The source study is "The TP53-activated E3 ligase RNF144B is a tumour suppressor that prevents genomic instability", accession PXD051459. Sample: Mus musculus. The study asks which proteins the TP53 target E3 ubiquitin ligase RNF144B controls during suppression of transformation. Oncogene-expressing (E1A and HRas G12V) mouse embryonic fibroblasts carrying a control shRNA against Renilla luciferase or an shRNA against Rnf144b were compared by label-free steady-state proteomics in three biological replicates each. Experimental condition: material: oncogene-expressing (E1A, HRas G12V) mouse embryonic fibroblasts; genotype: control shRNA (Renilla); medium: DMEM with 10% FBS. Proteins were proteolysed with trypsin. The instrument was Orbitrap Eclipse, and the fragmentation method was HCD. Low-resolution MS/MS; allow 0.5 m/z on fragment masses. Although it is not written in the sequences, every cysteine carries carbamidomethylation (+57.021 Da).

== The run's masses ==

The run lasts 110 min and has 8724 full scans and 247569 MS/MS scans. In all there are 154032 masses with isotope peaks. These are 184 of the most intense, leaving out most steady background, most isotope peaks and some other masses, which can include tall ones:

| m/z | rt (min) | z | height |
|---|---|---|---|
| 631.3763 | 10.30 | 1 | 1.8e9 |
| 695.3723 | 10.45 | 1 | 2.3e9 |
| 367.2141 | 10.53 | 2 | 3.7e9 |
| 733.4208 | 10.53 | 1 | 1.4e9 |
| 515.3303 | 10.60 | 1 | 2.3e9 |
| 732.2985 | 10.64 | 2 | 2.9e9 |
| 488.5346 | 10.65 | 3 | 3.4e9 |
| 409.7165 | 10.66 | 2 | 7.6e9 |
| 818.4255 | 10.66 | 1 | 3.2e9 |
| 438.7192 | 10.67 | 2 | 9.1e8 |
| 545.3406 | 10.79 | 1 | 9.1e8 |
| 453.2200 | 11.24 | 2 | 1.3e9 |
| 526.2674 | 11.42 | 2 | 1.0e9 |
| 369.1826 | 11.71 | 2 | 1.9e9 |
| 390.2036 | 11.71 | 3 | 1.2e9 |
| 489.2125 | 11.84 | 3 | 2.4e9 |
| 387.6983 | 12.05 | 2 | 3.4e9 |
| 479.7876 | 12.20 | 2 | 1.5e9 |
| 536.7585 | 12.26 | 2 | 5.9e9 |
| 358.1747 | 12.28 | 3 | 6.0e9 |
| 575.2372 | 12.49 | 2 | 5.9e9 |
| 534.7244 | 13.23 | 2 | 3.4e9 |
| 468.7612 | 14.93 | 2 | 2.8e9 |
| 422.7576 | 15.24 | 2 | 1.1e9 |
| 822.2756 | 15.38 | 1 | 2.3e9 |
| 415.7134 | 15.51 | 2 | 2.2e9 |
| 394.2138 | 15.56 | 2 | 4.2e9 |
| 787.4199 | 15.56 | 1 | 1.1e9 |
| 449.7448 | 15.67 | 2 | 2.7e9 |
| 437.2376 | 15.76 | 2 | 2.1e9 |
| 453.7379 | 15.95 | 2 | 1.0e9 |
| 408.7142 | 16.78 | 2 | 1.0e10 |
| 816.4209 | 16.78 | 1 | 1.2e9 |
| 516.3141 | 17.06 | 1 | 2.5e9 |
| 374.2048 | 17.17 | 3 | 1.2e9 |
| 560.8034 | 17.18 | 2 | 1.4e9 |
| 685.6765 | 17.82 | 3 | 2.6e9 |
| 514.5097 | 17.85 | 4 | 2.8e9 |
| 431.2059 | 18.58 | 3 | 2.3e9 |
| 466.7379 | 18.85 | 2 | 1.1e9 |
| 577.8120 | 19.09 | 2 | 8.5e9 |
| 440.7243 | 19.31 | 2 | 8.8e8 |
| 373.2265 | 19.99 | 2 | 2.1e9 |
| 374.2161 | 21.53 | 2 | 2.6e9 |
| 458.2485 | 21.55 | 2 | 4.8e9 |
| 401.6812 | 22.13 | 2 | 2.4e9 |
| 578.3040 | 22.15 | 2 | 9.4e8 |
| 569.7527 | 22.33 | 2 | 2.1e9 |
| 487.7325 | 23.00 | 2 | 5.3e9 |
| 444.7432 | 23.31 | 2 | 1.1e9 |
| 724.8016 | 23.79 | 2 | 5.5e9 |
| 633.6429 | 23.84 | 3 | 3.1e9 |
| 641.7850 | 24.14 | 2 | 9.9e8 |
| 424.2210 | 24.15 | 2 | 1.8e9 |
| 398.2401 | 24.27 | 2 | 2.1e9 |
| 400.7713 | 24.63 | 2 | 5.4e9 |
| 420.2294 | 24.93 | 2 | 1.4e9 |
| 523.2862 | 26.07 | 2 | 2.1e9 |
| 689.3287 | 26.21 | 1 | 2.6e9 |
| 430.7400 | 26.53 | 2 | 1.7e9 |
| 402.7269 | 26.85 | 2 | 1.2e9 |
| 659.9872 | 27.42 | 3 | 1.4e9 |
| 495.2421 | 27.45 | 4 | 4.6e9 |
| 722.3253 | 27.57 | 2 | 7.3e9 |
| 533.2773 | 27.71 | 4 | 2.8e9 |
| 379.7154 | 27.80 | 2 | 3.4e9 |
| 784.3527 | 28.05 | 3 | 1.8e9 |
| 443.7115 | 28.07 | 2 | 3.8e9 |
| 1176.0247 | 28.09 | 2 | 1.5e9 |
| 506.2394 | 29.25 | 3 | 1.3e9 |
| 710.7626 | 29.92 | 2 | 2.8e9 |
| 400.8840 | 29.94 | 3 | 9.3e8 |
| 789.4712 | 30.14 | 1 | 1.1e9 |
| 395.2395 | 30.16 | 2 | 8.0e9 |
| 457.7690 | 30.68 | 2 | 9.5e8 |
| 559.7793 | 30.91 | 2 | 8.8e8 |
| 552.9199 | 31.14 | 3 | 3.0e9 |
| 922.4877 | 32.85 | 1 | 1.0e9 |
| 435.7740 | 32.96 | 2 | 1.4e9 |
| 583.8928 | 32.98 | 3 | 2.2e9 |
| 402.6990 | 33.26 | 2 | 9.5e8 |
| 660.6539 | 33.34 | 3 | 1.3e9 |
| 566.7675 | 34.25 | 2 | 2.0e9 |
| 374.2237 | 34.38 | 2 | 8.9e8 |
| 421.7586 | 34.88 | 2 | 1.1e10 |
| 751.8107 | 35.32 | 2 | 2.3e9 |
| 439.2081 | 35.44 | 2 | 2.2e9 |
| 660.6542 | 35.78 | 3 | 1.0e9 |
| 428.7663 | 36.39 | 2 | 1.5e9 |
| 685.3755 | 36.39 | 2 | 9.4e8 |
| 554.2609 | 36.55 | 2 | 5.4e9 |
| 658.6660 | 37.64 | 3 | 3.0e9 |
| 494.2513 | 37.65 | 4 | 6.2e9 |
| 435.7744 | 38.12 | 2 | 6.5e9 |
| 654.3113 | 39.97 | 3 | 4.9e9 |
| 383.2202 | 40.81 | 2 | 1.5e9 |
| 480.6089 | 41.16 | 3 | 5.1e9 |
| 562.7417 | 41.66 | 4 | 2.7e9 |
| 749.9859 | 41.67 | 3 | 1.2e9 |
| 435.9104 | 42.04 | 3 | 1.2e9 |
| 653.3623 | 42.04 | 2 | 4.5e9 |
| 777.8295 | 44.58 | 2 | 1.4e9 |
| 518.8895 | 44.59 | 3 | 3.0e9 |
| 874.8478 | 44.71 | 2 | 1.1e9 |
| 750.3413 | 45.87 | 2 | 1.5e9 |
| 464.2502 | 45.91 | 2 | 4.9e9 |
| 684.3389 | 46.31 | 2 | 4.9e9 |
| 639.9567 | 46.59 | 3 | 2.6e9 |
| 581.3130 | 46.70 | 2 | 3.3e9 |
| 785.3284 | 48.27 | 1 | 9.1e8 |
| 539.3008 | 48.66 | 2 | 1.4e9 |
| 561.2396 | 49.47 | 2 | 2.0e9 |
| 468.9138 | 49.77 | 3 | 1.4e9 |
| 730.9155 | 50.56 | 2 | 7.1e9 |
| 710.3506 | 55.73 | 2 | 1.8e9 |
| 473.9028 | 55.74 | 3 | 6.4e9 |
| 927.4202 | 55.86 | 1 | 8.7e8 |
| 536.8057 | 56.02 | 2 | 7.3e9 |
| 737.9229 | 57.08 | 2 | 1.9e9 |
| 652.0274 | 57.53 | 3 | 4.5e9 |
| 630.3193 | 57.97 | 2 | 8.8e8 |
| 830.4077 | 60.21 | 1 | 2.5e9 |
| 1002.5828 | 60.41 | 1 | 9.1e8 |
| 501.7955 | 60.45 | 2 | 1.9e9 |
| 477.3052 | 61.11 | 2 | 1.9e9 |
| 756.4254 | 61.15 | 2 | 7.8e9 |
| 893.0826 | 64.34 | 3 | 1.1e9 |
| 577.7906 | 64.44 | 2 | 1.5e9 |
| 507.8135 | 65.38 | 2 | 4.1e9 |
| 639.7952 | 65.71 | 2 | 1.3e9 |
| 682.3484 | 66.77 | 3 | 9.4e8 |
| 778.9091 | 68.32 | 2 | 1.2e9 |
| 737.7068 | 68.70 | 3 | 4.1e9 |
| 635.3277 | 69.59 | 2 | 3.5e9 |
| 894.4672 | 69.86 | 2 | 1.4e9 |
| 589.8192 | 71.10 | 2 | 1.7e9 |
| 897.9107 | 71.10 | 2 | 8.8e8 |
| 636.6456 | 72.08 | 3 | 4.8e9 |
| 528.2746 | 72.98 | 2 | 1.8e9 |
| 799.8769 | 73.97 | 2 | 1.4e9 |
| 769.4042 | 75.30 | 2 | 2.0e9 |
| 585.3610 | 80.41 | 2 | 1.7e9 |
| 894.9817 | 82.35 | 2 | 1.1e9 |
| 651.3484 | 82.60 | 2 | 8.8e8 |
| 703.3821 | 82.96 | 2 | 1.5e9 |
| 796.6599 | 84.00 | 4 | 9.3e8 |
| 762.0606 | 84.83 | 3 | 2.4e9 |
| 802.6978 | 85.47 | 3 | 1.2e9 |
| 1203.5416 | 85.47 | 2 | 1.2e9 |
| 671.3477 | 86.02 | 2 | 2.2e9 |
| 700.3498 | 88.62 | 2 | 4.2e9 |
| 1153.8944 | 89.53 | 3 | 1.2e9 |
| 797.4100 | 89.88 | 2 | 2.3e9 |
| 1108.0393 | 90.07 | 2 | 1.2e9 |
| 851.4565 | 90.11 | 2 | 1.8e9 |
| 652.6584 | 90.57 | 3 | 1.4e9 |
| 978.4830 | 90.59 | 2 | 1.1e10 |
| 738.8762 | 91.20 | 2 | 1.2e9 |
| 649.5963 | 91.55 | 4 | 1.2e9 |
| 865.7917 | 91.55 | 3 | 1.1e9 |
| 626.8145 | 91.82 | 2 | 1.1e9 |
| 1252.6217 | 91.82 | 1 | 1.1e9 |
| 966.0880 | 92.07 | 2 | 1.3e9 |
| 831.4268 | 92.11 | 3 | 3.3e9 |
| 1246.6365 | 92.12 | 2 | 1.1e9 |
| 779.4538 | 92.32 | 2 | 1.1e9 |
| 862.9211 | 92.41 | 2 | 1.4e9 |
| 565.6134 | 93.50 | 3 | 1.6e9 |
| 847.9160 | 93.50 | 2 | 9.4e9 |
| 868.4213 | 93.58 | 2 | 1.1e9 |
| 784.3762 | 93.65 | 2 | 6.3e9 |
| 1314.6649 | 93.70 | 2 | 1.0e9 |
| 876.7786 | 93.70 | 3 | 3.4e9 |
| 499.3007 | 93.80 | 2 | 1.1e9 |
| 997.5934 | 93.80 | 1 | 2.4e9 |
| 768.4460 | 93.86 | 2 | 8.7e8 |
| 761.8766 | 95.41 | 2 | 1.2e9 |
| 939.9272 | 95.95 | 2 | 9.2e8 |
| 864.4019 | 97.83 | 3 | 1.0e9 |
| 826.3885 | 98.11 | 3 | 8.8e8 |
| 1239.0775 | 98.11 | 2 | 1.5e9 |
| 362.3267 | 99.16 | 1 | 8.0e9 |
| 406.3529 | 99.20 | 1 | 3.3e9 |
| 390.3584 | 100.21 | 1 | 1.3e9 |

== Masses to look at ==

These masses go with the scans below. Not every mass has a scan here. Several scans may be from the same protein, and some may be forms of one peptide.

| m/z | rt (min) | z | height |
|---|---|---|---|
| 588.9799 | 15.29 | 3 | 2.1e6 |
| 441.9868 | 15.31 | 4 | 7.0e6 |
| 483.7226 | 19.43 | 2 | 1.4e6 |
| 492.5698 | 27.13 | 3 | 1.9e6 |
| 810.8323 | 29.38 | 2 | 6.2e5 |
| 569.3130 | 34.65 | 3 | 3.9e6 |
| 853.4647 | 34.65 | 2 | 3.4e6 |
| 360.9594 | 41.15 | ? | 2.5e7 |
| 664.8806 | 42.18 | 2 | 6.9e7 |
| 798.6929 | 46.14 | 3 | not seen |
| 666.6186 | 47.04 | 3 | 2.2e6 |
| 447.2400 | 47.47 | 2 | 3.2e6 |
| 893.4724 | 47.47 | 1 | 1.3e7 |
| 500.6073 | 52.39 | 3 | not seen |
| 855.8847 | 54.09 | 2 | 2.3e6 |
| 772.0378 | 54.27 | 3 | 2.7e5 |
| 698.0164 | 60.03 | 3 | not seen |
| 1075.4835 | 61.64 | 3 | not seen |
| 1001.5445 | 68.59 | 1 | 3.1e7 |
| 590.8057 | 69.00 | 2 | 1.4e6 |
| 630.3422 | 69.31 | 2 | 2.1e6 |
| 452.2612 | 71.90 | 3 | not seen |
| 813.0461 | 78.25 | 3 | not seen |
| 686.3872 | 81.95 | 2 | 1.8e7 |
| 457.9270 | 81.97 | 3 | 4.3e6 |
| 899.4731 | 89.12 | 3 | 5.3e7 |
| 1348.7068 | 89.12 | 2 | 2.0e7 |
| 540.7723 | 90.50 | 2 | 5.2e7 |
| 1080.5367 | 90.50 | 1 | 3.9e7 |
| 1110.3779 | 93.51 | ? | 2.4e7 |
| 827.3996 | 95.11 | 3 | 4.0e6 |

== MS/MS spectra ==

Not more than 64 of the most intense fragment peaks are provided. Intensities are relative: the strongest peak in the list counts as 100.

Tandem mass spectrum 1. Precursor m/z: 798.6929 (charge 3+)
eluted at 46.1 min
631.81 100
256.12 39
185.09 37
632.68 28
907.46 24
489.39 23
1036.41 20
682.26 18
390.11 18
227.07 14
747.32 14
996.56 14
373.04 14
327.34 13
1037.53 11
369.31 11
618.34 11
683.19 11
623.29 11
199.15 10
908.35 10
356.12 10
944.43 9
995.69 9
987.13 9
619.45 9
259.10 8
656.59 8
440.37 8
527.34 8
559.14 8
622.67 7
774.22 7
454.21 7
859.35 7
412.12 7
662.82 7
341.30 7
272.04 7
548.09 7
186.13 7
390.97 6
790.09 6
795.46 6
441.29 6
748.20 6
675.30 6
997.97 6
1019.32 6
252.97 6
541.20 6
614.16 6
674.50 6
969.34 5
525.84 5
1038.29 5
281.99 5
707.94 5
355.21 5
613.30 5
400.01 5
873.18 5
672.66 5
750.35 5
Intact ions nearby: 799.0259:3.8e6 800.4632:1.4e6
Peak labels: y3 = 390.11 | y4 = 489.39 | y5 = 618.34 | y6 = 747.32 | y7 = 907.46 | y7(2+) = 454.21 | y8 = 1036.41 | y10(2+) = 631.81 | y11(2+) = 682.26 | b2 = 185.09 | b3 = 256.12 | b4 = 369.31 | b5 = 440.37 | b6 = 527.34 | b10 = 944.43 | y2-NH3 = 259.10 | y3 iso1 = 390.97 | y6 iso1 = 748.20 | y7 iso1 = 908.35 | y8 iso1 = 1037.53
Interpretation: ALALASSENSSTPEECEEVNEK
Confidence: 99%
Lower-ranked matches: none

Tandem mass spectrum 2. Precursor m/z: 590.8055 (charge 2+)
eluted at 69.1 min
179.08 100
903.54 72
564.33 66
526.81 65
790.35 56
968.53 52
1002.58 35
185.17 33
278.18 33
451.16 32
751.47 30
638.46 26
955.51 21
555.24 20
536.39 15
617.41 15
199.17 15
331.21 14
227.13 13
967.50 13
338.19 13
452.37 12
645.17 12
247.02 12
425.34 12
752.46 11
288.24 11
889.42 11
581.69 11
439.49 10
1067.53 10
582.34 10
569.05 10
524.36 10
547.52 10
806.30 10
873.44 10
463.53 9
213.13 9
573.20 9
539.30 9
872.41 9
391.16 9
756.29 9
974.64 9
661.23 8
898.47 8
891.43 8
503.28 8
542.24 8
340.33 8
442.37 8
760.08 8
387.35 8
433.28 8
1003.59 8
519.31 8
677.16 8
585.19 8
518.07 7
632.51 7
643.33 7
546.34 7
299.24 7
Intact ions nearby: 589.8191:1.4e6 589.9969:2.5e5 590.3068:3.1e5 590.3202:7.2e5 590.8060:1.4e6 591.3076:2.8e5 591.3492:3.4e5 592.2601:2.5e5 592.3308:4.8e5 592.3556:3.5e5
Peak labels: y1 = 179.08 | y2 = 278.18 | y3 = 391.16 | y5 = 617.41 | y9(2+) = 555.24 | b3 = 338.19 | b4 = 451.16 | b5 = 564.33 | b6(2+) = 331.21 | b7 = 790.35 | b8 = 903.54 | b9 = 1002.58 | y4-NH3 = 503.28 | b4-H2O = 433.28 | b5-H2O = 546.34 | b6-H2O = 643.33 | a5 = 536.39 | a9 = 974.64 | prec-H2O(2+) = 581.69 | b9 iso1 = 1003.59
Interpretation: AHEILPELVC
Confidence: 99%
Lower-ranked matches: none

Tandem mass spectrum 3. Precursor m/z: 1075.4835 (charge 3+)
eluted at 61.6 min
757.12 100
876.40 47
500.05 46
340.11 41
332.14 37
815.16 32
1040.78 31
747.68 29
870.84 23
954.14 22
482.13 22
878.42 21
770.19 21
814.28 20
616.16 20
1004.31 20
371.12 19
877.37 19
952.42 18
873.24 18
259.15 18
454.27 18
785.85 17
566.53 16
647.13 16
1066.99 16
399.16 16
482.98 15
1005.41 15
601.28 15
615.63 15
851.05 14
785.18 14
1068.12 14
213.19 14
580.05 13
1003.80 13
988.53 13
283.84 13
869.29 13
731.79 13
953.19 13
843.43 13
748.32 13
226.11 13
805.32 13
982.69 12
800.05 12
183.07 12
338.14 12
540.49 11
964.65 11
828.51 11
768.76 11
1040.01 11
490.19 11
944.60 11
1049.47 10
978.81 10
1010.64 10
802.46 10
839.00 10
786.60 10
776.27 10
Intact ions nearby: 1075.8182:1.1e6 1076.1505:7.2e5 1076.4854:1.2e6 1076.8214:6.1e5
Peak labels: y3 = 332.14 | y5 = 490.19 | y8 = 876.40 | y9 = 1004.31 | y15(2+) = 757.12 | y16(2+) = 785.18 | y21(2+) = 1040.01 | b2 = 259.15 | b6 = 647.13 | b8 = 815.16 | b16(2+) = 828.51 | y6-NH3 = 601.28 | y8 iso1 = 877.37 | y9 iso1 = 1005.41
Interpretation: EETGTEPADSEPLELGGPGAGPEQEEQSAGQK
Confidence: 90%
Lower-ranked matches: none

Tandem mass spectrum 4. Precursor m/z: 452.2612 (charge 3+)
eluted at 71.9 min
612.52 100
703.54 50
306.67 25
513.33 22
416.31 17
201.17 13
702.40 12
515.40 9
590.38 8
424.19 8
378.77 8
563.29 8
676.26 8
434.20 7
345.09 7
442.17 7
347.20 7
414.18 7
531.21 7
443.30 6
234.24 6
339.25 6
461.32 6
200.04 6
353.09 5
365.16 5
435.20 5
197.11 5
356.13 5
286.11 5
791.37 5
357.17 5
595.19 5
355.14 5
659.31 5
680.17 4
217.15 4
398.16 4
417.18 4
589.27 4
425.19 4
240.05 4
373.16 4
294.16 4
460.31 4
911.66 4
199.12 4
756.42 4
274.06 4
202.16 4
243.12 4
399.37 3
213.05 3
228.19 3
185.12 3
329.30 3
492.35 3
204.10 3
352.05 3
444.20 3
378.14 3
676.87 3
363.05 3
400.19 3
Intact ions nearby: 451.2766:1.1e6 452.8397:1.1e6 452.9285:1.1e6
Peak labels: y3 = 416.31 | y4 = 515.40 | y5 = 612.52 | y8 = 911.66 | b3 = 274.06 | b4 = 345.09 | b6 = 531.21 | b6-H2O = 513.33 | b7-H2O(2+) or y5(2+) = 306.67 | y3 iso1 = 417.18
Interpretation: SADAVSVIPVLQR
Confidence: 99%
Lower-ranked matches: none

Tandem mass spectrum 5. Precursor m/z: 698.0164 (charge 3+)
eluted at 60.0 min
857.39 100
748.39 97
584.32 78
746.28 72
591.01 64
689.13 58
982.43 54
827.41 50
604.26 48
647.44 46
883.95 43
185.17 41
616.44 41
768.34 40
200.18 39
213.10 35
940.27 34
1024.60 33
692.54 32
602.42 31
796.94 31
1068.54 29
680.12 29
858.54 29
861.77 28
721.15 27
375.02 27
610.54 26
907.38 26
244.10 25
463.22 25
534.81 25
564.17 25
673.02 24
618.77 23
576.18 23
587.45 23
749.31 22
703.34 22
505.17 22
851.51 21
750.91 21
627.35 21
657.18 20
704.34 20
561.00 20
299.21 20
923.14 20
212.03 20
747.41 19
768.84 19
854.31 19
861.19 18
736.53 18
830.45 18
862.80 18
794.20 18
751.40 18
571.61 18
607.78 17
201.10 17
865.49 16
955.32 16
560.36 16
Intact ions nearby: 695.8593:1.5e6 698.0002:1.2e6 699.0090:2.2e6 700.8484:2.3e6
Peak labels: y5 = 463.22 | y7 = 647.44 | y8 = 748.39 | y8(2+) = 375.02 | y9 = 861.77 | y10 = 1024.60 | y12(2+) = 618.77 | y15(2+) = 746.28 | y18(2+) = 923.14 | b4 = 505.17 | b5 = 602.42 | b8 = 857.39 | b10 = 1068.54 | b10(2+) = 534.81 | b11(2+) = 616.44 | b12(2+) = 673.02 | y2-H2O = 200.18 | b5-H2O = 584.32 | b7-H2O = 768.34 | y6 or y17-H2O(3+) = 576.18 | y8 iso1 = 749.31 | b8 iso1 = 858.54 | y9 iso1 = 862.80
Interpretation: SCTRPPSAPNYLTAIGMGAK
Confidence: 99%
Lower-ranked matches: none

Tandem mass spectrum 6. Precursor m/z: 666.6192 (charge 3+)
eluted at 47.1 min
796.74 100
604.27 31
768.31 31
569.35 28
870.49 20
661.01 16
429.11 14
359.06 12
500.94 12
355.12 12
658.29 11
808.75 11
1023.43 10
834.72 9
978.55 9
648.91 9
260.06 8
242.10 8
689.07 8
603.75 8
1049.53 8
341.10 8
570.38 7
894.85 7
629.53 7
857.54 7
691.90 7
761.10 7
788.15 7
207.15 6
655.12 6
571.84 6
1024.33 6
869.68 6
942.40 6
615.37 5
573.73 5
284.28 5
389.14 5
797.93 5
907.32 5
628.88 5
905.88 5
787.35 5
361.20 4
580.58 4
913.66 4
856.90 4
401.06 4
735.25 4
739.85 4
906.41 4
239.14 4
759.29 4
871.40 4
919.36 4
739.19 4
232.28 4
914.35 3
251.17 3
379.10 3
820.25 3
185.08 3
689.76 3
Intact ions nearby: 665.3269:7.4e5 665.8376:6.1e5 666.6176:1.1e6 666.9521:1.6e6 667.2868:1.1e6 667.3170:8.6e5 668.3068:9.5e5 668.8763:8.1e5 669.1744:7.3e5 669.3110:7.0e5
Peak labels: y5 = 569.35 | y8(2+) = 500.94 | y10(2+) = 615.37 | y13(2+) = 768.31 | y14(2+) = 796.74 | b3 = 260.06 | b3-H2O = 242.10 | b4-H2O = 389.14 | b7-H2O = 604.27 | b12-H2O(2+) = 648.91 | prec-H2O(3+) = 661.01 | y5 iso1 = 570.38
Interpretation: N(deam)GSFGGTFNDCRDPAPER
Confidence: 75%
Lower-ranked matches: NGSFGGTFN(deam)DCRDPAPER, probability 5%
Positional isomers that this scan does not fully resolve.

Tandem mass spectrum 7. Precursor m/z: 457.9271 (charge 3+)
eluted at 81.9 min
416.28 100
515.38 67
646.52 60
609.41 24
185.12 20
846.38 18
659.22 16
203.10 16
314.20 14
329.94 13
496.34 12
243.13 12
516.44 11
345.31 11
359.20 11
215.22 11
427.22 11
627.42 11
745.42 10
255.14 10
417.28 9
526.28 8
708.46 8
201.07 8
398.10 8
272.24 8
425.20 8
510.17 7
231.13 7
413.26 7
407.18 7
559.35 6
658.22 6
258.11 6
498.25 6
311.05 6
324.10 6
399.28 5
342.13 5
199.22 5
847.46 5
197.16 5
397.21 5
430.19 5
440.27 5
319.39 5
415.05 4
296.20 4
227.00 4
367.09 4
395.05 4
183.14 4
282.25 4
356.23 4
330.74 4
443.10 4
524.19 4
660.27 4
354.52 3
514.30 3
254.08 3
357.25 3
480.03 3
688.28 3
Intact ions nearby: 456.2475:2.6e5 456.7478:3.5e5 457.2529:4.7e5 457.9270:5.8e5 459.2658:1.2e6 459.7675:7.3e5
Peak labels: y2 = 272.24 | y3 = 359.20 | y4 = 416.28 | y5 = 515.38 | y6 = 646.52 | y7 = 745.42 | y8 = 846.38 | b2 = 185.12 | b3 = 314.20 | b4 = 427.22 | b5 = 526.28 | b6 = 627.42 | y2-NH3 = 255.14 | b3-H2O = 296.20 | b6-H2O = 609.41 | b7-H2O = 708.46 | y4 iso1 = 417.28 | y5 iso1 = 516.44 | y8 iso1 = 847.46
Interpretation: ALELVTVMVGSPR
Confidence: 99%
Lower-ranked matches: none

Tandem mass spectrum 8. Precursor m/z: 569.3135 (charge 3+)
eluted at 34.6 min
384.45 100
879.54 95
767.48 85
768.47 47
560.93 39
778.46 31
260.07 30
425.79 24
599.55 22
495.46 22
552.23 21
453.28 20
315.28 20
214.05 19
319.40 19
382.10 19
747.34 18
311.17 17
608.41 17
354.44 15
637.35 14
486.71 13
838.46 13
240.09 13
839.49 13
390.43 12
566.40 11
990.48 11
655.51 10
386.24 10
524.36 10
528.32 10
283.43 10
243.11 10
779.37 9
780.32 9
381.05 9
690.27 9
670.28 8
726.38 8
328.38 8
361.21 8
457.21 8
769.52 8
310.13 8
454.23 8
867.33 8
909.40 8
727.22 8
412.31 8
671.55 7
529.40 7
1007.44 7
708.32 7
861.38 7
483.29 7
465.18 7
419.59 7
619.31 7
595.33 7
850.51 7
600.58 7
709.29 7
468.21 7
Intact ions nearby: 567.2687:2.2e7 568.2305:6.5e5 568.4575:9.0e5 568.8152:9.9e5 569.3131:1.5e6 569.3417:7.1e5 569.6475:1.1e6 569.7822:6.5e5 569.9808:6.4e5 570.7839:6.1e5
Peak labels: y3 = 315.28 | y4 = 386.24 | y5 = 457.21 | y6 = 528.32 | y8 = 670.28 | y9 = 767.48 | y9(2+) = 384.45 | y10 = 838.46 | y11 = 909.40 | b3 = 214.05 | b4 = 311.17 | b5 = 382.10 | b6 = 453.28 | b7 = 524.36 | b8 = 595.33 | b10-H2O(2+) = 390.43 | b11-H2O = 850.51 | b11-H2O(2+) = 425.79 | b6 iso1 = 454.23 | y9 iso1 = 768.47
Interpretation: AAAPAAAATTAAPAAAAAPAK
Confidence: 99%
Lower-ranked matches: none

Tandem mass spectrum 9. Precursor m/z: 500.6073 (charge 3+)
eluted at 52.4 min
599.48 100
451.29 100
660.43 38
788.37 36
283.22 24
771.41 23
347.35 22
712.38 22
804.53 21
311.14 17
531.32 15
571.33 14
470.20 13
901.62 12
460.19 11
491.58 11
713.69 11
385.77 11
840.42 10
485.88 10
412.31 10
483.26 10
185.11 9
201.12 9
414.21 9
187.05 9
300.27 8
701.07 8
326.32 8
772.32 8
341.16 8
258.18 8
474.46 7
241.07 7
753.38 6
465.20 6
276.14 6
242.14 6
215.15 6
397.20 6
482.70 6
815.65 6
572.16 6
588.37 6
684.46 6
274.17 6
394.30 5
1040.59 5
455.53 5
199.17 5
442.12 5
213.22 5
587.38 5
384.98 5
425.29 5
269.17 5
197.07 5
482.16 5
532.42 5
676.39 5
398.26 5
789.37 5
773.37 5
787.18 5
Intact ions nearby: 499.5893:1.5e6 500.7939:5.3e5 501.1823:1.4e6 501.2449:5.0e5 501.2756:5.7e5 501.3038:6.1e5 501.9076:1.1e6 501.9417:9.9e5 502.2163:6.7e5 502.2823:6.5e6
Peak labels: y2 = 276.14 | y3 = 347.35 | y4 = 460.19 | y5 = 531.32 | y6 = 660.43 | y7 = 788.37 | y8 = 901.62 | y8(2+) = 451.29 | b3 = 341.16 | b4 = 470.20 | b5 = 599.48 | b5(2+) = 300.27 | b6 = 712.38 | b7 = 840.42 | b9 = 1040.59 | y2-H2O = 258.18 | y7-NH3 = 771.41 | y7-H2O(2+) = 385.77 | a5 or y10-H2O(2+) = 571.33 | y5 iso1 = 532.42 | y7-NH3 iso1 = 772.32 | y7 iso1 = 789.37
Interpretation: RALEELQEAIAEK
Confidence: 99%
Lower-ranked matches: none

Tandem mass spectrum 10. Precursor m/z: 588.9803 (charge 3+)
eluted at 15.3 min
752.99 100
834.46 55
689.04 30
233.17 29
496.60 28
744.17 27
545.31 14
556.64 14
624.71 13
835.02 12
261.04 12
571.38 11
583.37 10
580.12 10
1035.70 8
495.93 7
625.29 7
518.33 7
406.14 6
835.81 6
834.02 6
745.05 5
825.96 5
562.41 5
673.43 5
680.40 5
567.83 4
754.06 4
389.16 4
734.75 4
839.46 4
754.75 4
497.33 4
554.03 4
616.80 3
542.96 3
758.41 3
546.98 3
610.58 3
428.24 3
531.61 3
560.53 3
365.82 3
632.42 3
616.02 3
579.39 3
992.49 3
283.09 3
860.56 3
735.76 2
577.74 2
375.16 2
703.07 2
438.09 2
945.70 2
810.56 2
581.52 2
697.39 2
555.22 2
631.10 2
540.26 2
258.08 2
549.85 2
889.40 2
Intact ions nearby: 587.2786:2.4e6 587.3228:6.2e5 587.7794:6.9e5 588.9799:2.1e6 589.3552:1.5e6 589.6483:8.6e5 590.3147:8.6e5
Peak labels: y3 = 375.16 | y5 = 545.31 | y6 = 673.43 | y7 = 810.56 | y9 = 1035.70 | y9(2+) = 518.33 | y11(2+) = 624.71 | y12(2+) = 689.04 | y13(2+) = 752.99 | y14(2+) = 834.46 | y14(3+) = 556.64 | b2 = 261.04 | b3 = 389.16 | a2 = 233.17 | prec-H2O(3+) = 583.37
Interpretation: PYQQGRPQHQGILSR
Confidence: 99%
Lower-ranked matches: none

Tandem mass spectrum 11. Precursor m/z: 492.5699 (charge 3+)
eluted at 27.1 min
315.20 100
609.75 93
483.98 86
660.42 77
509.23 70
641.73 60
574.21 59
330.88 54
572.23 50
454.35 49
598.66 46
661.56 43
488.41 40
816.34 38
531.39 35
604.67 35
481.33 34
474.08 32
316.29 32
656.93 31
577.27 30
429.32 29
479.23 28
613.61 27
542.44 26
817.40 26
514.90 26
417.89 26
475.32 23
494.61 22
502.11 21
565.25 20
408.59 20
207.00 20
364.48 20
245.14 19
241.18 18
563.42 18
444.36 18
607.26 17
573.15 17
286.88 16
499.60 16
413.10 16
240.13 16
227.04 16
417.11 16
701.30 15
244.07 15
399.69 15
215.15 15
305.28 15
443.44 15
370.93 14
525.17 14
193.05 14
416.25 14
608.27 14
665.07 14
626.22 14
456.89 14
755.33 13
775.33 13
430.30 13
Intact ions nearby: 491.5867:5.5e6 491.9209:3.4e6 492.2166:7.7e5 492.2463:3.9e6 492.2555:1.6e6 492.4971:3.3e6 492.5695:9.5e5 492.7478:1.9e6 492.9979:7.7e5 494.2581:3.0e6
Peak labels: y4 = 416.25 | y5 = 563.42 | y6(2+) = 330.88 | y7 = 775.33 | b2 = 244.07 | b5 = 572.23 | b5(2+) = 286.88 | b6 = 701.30 | b7 = 816.34 | b7(2+) = 408.59 | y3 or b3 = 315.20 | y6 or y12(2+) = 660.42 | b5 iso1 = 573.15 | b7 iso1 = 817.40
Interpretation: RSAPCEDPFTPAK
Confidence: 99%
Lower-ranked matches: none

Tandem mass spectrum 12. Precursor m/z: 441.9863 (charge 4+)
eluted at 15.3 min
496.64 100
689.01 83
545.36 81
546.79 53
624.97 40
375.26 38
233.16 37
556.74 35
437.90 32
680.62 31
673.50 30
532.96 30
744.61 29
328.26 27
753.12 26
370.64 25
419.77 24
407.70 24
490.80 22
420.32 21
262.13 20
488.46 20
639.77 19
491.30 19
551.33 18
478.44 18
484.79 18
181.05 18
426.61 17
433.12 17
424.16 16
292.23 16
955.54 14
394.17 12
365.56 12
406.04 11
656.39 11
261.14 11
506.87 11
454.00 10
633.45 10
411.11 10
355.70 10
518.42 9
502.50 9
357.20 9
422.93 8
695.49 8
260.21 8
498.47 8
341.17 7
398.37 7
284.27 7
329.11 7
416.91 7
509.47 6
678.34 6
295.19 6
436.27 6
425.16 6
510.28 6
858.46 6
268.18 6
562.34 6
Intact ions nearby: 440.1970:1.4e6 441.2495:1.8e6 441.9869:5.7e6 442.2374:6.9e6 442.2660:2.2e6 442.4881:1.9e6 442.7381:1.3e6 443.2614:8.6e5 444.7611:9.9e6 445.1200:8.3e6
Same neutral mass as scan 10, at another charge and at about the same time. Shared peaks include scan 10's y3, y5, y6, y9(2+), y11(2+), y12(2+), y13(2+) and y14(3+).
Peak labels: y2 = 262.13 | y3 = 375.26 | y4 = 488.46 | y5 = 545.36 | y6 = 673.50 | y7(2+) = 406.04 | y9(2+) = 518.42 | y11(2+) = 624.97 | y11(3+) = 416.91 | y12(2+) = 689.01 | y13(2+) = 753.12 | y14(3+) = 556.74 | b2 = 261.14 | b8 = 955.54 | b8(2+) = 478.44 | b9(2+) = 546.79 | y3-H2O = 357.20 | y6-NH3 = 656.39 | y9-H2O(2+) = 509.47 | a2 = 233.16 | prec-H2O(4+) = 437.90
Interpretation: PYQQGRPQHQGILSR
Confidence: 99%
Lower-ranked matches: none

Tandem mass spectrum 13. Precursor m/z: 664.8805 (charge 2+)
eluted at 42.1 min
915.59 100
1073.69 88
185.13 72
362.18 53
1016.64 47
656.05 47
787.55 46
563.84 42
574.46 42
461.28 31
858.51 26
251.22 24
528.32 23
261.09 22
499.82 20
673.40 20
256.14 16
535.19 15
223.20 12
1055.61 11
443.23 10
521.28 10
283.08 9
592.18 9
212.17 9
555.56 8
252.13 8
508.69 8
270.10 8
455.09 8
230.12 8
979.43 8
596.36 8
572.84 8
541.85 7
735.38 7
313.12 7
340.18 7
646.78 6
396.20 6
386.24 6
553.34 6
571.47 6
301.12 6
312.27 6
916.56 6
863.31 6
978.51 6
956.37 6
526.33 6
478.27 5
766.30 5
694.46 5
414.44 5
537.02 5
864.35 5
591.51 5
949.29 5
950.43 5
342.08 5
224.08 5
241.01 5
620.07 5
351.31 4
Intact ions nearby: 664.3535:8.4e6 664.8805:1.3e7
Peak labels: y3 = 261.09 | y4 = 362.18 | y5 = 461.28 | y6 = 574.46 | y7 = 673.40 | y8 = 787.55 | y9 = 858.51 | y10 = 915.59 | y11 = 1016.64 | y11(2+) = 508.69 | y12 = 1073.69 | y13(2+) = 572.84 | b2 = 185.13 | b3 = 256.14 | b4 = 313.12 | b5 = 414.44 | y11-H2O(2+) = 499.82 | y12-H2O = 1055.61 | y12-H2O(2+) = 528.32 | b5-H2O = 396.20 | a5 = 386.24 | a6 or y5-H2O = 443.23 | prec-H2O(2+) = 656.05 | y10 iso1 = 916.56
Interpretation: AIAGTGANVIVTGGK
Confidence: 99%
Lower-ranked matches: none

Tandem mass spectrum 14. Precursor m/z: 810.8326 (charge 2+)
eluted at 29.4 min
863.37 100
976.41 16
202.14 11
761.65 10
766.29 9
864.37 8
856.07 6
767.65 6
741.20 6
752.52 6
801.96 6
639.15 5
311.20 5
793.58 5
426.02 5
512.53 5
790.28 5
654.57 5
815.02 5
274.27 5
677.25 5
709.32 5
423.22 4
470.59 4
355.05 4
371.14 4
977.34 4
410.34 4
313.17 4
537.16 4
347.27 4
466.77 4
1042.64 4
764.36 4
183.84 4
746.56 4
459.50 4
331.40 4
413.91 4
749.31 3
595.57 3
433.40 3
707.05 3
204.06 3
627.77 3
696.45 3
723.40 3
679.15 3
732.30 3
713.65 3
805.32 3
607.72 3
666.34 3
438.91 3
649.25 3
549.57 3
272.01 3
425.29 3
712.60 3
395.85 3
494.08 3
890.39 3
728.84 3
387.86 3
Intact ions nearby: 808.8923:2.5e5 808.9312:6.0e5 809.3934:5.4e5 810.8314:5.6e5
Peak labels: y3 = 347.27 | y6 = 709.32 | y7 = 766.29 | y8 = 863.37 | y9 = 976.41 | b2 = 202.14 | y7-NH3 = 749.31 | b3-H2O = 313.17 | b4-NH3 = 371.14 | y8 iso1 = 864.37 | y9 iso1 = 977.34
Interpretation: NSEGAADLPGCSDGDR
Confidence: 99%
Lower-ranked matches: none

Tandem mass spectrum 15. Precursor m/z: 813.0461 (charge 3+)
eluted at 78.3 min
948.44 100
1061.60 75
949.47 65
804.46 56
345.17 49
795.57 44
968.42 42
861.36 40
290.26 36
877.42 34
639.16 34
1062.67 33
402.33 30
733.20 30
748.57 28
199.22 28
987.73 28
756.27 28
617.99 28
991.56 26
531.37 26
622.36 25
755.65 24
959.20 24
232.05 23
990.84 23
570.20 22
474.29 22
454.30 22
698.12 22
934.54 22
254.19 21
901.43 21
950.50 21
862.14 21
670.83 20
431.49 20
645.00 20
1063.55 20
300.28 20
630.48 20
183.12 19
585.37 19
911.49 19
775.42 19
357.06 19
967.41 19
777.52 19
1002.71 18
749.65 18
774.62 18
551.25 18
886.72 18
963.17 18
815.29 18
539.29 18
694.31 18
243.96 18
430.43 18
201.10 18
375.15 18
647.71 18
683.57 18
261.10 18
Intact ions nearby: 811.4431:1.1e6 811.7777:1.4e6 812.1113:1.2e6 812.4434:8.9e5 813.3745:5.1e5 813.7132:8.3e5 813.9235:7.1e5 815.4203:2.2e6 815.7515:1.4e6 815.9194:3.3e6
Peak labels: y3 = 345.17 | y4 = 402.33 | y7 = 733.20 | y8 = 861.36 | y9 = 948.44 | y10 = 1061.60 | y18(2+) = 968.42 | b6 = 775.42 | b11(2+) = 639.16 | b11-H2O(2+) = 630.48 | a2 = 201.10 | y5 or y10(2+) = 531.37 | b8-H2O or b16-H2O(2+) = 901.43 | y9 iso1 = 949.47 | y10 iso1 = 1062.67
Interpretation: LDLCCLSGTQEVLSQDSEGPTK
Confidence: 99%
Lower-ranked matches: none

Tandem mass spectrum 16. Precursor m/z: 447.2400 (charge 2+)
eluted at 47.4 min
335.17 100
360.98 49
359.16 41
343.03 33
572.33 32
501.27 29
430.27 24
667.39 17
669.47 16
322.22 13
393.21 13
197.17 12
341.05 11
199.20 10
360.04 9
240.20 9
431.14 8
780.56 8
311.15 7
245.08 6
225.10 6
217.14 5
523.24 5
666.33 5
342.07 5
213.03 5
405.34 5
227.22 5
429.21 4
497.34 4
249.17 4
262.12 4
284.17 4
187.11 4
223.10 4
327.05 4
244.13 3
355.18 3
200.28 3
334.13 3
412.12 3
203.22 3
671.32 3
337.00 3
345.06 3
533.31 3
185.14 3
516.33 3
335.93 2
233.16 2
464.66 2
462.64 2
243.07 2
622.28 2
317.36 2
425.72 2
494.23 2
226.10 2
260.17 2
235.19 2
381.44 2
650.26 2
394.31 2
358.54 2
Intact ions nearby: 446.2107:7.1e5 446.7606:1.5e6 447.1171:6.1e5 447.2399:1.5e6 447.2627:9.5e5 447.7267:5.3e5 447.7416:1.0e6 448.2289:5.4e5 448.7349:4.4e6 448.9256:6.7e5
Peak labels: y2 = 262.12 | y3 = 359.16 | y4 = 430.27 | y5 = 501.27 | y6 = 572.33 | y7 = 669.47 | y7(2+) = 335.17 | b2 = 225.10 | b3 = 322.22 | b4 = 393.21 | y2-H2O = 244.13 | y2-NH3 = 245.08 | a2 = 197.17 | y3 iso1 = 360.04 | b4 iso1 = 394.31 | y4 iso1 = 431.14
Interpretation: (pyro)-QLPAAAPDK
Confidence: 99%
Lower-ranked matches: none

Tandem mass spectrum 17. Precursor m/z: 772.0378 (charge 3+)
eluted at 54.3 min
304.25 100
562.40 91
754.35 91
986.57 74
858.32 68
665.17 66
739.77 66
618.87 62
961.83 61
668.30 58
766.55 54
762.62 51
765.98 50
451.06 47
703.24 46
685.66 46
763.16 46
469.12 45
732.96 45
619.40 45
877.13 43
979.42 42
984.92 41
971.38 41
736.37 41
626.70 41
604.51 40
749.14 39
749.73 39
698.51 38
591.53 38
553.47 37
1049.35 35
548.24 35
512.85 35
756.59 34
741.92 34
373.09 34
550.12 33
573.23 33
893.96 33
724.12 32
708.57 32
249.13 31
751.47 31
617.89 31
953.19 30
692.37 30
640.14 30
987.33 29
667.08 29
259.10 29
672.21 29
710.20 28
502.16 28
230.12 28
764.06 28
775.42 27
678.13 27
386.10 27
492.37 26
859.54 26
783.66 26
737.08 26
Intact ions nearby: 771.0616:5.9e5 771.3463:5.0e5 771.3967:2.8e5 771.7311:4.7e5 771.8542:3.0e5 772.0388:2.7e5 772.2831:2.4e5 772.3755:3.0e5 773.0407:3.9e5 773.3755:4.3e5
Peak labels: y8 = 979.42 | y11(2+) = 665.17 | y15(3+) = 591.53 | b8 = 858.32 | b9 = 986.57 | b10(2+) = 562.40 | b11(2+) = 618.87 | b12(2+) = 668.30 | b13(2+) = 732.96 | b17(2+) = 971.38
Interpretation: ARLDSAEDQHLVEMEDTLNK
Confidence: 90%
Lower-ranked matches: none

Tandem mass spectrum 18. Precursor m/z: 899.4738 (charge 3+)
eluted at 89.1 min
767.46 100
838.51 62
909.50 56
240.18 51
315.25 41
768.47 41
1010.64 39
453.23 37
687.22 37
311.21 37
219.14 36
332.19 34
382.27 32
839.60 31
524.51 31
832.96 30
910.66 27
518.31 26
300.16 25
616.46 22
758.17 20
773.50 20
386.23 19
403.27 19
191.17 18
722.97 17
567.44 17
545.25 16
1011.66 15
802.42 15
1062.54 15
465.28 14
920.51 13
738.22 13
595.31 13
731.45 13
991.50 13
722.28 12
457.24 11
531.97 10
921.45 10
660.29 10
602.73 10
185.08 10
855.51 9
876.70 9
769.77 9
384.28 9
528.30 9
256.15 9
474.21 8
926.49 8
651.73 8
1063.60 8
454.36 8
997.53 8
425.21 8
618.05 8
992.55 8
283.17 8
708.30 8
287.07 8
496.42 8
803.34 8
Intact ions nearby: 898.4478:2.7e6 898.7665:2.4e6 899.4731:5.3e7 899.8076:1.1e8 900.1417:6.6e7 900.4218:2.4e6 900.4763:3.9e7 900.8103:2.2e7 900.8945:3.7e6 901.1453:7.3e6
Against scan 8, this peptide measures about 990.48 Da heavier. The peaks in common include that scan's y3, y4, y5, y6, y9, y9(2+), y10 and y11.
Peak labels: y3 = 315.25 | y4 = 386.23 | y5 = 457.24 | y6 = 528.30 | y9 = 767.46 | y9(2+) = 384.28 | y10 = 838.51 | y11 = 909.50 | y12 = 1010.64 | b2 = 219.14 | b3 = 332.19 | b4 = 403.27 | b5 = 518.31 | b9 = 920.51 | b10 = 991.50 | b10(2+) = 496.42 | b11 = 1062.54 | b15(2+) = 687.22 | b17(2+) = 758.17 | a2 = 191.17 | b8 or y19-H2O(2+) = 773.50 | y9 iso1 = 768.47 | y10 iso1 = 839.60 | y11 iso1 = 910.66 | y12 iso1 = 1011.66 | b11 iso1 = 1063.60
Interpretation: AFLADPSAFAAAAPAAAATTAAPAAAAAPAK
Confidence: 99%
Lower-ranked matches: none

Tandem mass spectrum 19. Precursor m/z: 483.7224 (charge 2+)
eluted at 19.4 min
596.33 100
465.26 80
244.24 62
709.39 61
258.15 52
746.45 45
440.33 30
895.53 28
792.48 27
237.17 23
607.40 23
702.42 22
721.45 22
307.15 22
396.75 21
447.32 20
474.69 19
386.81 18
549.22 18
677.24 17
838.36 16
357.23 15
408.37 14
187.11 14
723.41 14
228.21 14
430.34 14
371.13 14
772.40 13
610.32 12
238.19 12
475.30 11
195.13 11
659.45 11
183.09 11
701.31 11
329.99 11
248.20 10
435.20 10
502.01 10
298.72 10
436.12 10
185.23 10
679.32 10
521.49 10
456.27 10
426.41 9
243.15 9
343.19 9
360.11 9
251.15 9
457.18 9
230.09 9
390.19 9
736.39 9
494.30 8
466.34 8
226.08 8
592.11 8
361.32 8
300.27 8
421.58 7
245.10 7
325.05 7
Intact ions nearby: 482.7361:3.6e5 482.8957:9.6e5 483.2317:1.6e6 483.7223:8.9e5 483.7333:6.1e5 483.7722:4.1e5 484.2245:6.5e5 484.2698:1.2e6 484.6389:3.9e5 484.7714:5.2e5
Peak labels: y2 = 307.15 | y3 = 408.37 | y4 = 465.26 | y5 = 596.33 | y5(2+) = 298.72 | y6 = 709.39 | y7 = 838.36 | y8 = 895.53 | b3 = 258.15 | y3-H2O = 390.19 | a3 = 230.09 | prec-H2O(2+) = 474.69 | y4 iso1 = 466.34
Interpretation: AGELMGTCK
Confidence: 99%
Lower-ranked matches: none

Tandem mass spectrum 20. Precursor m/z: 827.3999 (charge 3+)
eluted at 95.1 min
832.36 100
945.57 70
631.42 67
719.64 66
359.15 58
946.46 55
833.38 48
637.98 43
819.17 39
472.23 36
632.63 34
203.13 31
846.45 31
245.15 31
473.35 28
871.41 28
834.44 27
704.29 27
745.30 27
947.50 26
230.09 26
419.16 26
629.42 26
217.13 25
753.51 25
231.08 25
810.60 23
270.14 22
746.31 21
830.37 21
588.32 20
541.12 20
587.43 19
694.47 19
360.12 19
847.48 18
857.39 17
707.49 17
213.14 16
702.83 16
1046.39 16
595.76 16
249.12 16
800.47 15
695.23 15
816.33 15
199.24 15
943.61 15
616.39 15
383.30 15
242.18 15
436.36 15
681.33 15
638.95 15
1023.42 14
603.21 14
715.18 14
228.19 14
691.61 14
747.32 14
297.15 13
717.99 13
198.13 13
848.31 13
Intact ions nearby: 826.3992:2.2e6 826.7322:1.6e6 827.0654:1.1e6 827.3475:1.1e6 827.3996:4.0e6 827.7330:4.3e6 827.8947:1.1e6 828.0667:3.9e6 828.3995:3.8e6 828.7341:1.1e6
Peak labels: y3 = 419.16 | y5 = 631.42 | y6 = 745.30 | y7 = 832.36 | y8 = 945.57 | b3 = 359.15 | b4 = 472.23 | b5 = 603.21 | b7 = 846.45 | b8 = 943.61 | b12(2+) = 702.83 | b2-H2O = 213.14 | a2 = 203.13 | b3 iso1 = 360.12 | y7 iso1 = 833.38 | b7 iso1 = 847.48
Interpretation: MVQIMENPFVQSMLSNPDLMR
Confidence: 99%
Lower-ranked matches: none

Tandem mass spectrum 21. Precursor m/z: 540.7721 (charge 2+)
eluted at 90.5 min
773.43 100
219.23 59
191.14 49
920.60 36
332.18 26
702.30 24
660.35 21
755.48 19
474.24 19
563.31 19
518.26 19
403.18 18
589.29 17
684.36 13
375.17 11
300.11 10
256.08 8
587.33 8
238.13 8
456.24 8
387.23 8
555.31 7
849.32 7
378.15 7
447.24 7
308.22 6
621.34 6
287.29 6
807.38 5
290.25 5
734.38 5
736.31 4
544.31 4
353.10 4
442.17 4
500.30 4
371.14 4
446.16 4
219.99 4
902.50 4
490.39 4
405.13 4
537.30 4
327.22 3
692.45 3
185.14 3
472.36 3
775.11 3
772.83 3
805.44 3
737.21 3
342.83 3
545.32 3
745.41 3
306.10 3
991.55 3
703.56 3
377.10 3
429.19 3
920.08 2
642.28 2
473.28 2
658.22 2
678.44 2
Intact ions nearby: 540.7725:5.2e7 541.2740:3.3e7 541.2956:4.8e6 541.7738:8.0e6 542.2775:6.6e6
Against scan 18, the neutral mass is about 1615.87 Da lighter. Shared peaks include that scan's b2, b3, b4, b5 and b9.
Peak labels: y3 = 308.22 | y6 = 563.31 | b2 = 219.23 | b3 = 332.18 | b4 = 403.18 | b5 = 518.26 | b7 = 702.30 | b8 = 773.43 | b9 = 920.60 | y3-H2O = 290.25 | y7-H2O = 660.35 | b5-H2O = 500.30 | b7-H2O = 684.36 | b8-H2O = 755.48 | b9-H2O = 902.50 | a2 = 191.14 | a4 = 375.17 | a6 = 587.33 | a8 = 745.41
Interpretation: AFLADPSAFAA
Confidence: 99%
Lower-ranked matches: none

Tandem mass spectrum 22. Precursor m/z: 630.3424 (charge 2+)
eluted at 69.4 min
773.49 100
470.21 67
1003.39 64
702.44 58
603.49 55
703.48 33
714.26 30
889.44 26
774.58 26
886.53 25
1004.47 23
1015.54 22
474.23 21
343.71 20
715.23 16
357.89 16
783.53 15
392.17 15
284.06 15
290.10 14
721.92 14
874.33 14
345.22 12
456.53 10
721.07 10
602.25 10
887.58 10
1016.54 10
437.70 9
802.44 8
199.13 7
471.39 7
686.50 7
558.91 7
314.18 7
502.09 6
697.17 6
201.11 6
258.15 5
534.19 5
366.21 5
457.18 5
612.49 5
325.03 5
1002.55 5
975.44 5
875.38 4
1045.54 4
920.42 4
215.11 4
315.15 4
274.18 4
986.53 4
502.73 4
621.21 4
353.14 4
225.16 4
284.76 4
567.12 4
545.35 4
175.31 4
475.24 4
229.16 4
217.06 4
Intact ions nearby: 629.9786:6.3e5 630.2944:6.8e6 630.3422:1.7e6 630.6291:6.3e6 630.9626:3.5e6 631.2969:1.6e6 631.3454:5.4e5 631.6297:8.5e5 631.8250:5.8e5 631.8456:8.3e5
Peak labels: no ion series assigned
Interpretation: unassigned

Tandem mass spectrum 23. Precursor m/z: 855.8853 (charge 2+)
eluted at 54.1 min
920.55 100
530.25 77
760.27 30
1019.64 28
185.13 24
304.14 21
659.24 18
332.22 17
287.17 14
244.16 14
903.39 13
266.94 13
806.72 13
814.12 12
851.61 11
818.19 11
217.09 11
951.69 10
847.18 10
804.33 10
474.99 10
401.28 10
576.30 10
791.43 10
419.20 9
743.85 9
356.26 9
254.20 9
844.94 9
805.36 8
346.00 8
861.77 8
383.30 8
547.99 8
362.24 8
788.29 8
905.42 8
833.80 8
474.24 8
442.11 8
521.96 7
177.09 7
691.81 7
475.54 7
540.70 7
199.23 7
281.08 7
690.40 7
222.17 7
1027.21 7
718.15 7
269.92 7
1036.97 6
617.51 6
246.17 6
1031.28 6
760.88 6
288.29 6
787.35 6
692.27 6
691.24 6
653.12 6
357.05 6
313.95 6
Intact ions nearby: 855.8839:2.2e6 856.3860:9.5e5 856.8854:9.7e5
Peak labels: y2 = 304.14 | y4 = 530.25 | y5 = 659.24 | y6 = 760.27 | y7 = 920.55 | y12(2+) = 690.40 | b2 = 185.13 | b3 = 332.22 | b4 = 419.20 | b7 = 692.27 | b8 = 791.43 | y2-NH3 = 287.17 | y7-NH3 = 903.39 | b4-H2O = 401.28
Interpretation: ALFSESGVCTEPEER
Confidence: 99%
Lower-ranked matches: none

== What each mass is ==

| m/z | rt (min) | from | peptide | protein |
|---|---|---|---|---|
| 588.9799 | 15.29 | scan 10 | PYQQGRPQHQGILSR | Nup153 |
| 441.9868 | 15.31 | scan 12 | PYQQGRPQHQGILSR | Nup153 |
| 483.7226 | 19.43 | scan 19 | AGELMGTCK | Dtl |
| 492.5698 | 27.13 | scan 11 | RSAPCEDPFTPAK | Nup153 |
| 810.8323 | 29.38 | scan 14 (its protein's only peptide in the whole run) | NSEGAADLPGCSDGDR | Pus7l (rests on one peptide) |
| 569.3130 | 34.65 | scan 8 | AAAPAAAATTAAPAAAAAPAK | Rplp0 |
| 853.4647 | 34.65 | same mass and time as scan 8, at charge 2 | AAAPAAAATTAAPAAAAAPAK | Rplp0 |
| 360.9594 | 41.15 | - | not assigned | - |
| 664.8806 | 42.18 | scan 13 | AIAGTGANVIVTGGK | Cct8 |
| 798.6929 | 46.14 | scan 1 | ALALASSENSSTPEECEEVNEK | Nop56 |
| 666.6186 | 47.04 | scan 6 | N(deam)GSFGGTFNDCRDPAPER (uncertain) | Akap8, if the peptide is right |
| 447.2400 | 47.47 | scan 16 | (pyro)-QLPAAAPDK | Arpp19 |
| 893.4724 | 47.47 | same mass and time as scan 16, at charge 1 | (pyro)-QLPAAAPDK | Arpp19 |
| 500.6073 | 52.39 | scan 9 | RALEELQEAIAEK | Hook1 |
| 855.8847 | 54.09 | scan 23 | ALFSESGVCTEPEER | Uncharacterized protein FLJ45252 homolog (Q6PIU9) |
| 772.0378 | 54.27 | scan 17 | ARLDSAEDQHLVEMEDTLNK | Clip1 |
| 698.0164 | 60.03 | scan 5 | SCTRPPSAPNYLTAIGMGAK | Epha2 |
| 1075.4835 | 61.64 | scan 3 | EETGTEPADSEPLELGGPGAGPEQEEQSAGQK | Hyou1 |
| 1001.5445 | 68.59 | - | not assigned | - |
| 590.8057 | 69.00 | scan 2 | AHEILPELVC | Cct8 |
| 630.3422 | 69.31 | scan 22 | not assigned | - |
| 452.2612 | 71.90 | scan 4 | SADAVSVIPVLQR | Nudt5 |
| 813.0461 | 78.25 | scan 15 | LDLCCLSGTQEVLSQDSEGPTK | Dtl |
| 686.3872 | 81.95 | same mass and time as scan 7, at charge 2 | ALELVTVMVGSPR | Galk1 |
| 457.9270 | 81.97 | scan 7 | ALELVTVMVGSPR | Galk1 |
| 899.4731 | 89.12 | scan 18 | AFLADPSAFAAAAPAAAATTAAPAAAAAPAK | Rplp0 |
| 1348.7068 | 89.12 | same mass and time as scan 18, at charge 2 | AFLADPSAFAAAAPAAAATTAAPAAAAAPAK | Rplp0 |
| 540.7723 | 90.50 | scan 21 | AFLADPSAFAA | Rplp0 |
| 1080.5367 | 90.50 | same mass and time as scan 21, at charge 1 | AFLADPSAFAA | Rplp0 |
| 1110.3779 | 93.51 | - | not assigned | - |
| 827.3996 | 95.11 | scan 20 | MVQIMENPFVQSMLSNPDLMR | Ubqln1 |

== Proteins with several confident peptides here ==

- Scans 2 and 13: 2 peptides of T-complex protein 1 subunit theta (Cct8, P42932). These scans cover residues 139-148 and 282-296 of its 548 residues.
- Scans 8, 18 and 21: 3 peptides of Large ribosomal subunit protein uL10 (Rplp0, P14869). These scans cover residues 267-297 of its 317 residues.
- Scans 10, 11 and 12: 2 peptides of Nuclear pore complex protein Nup153 (Nup153, E9Q3G8). These scans cover residues 29-43 and 585-597 of its 1462 residues.
- Scans 15 and 19: 2 peptides of Denticleless protein homolog (Dtl, Q3TLR7). These scans cover residues 129-137 and 585-606 of its 729 residues.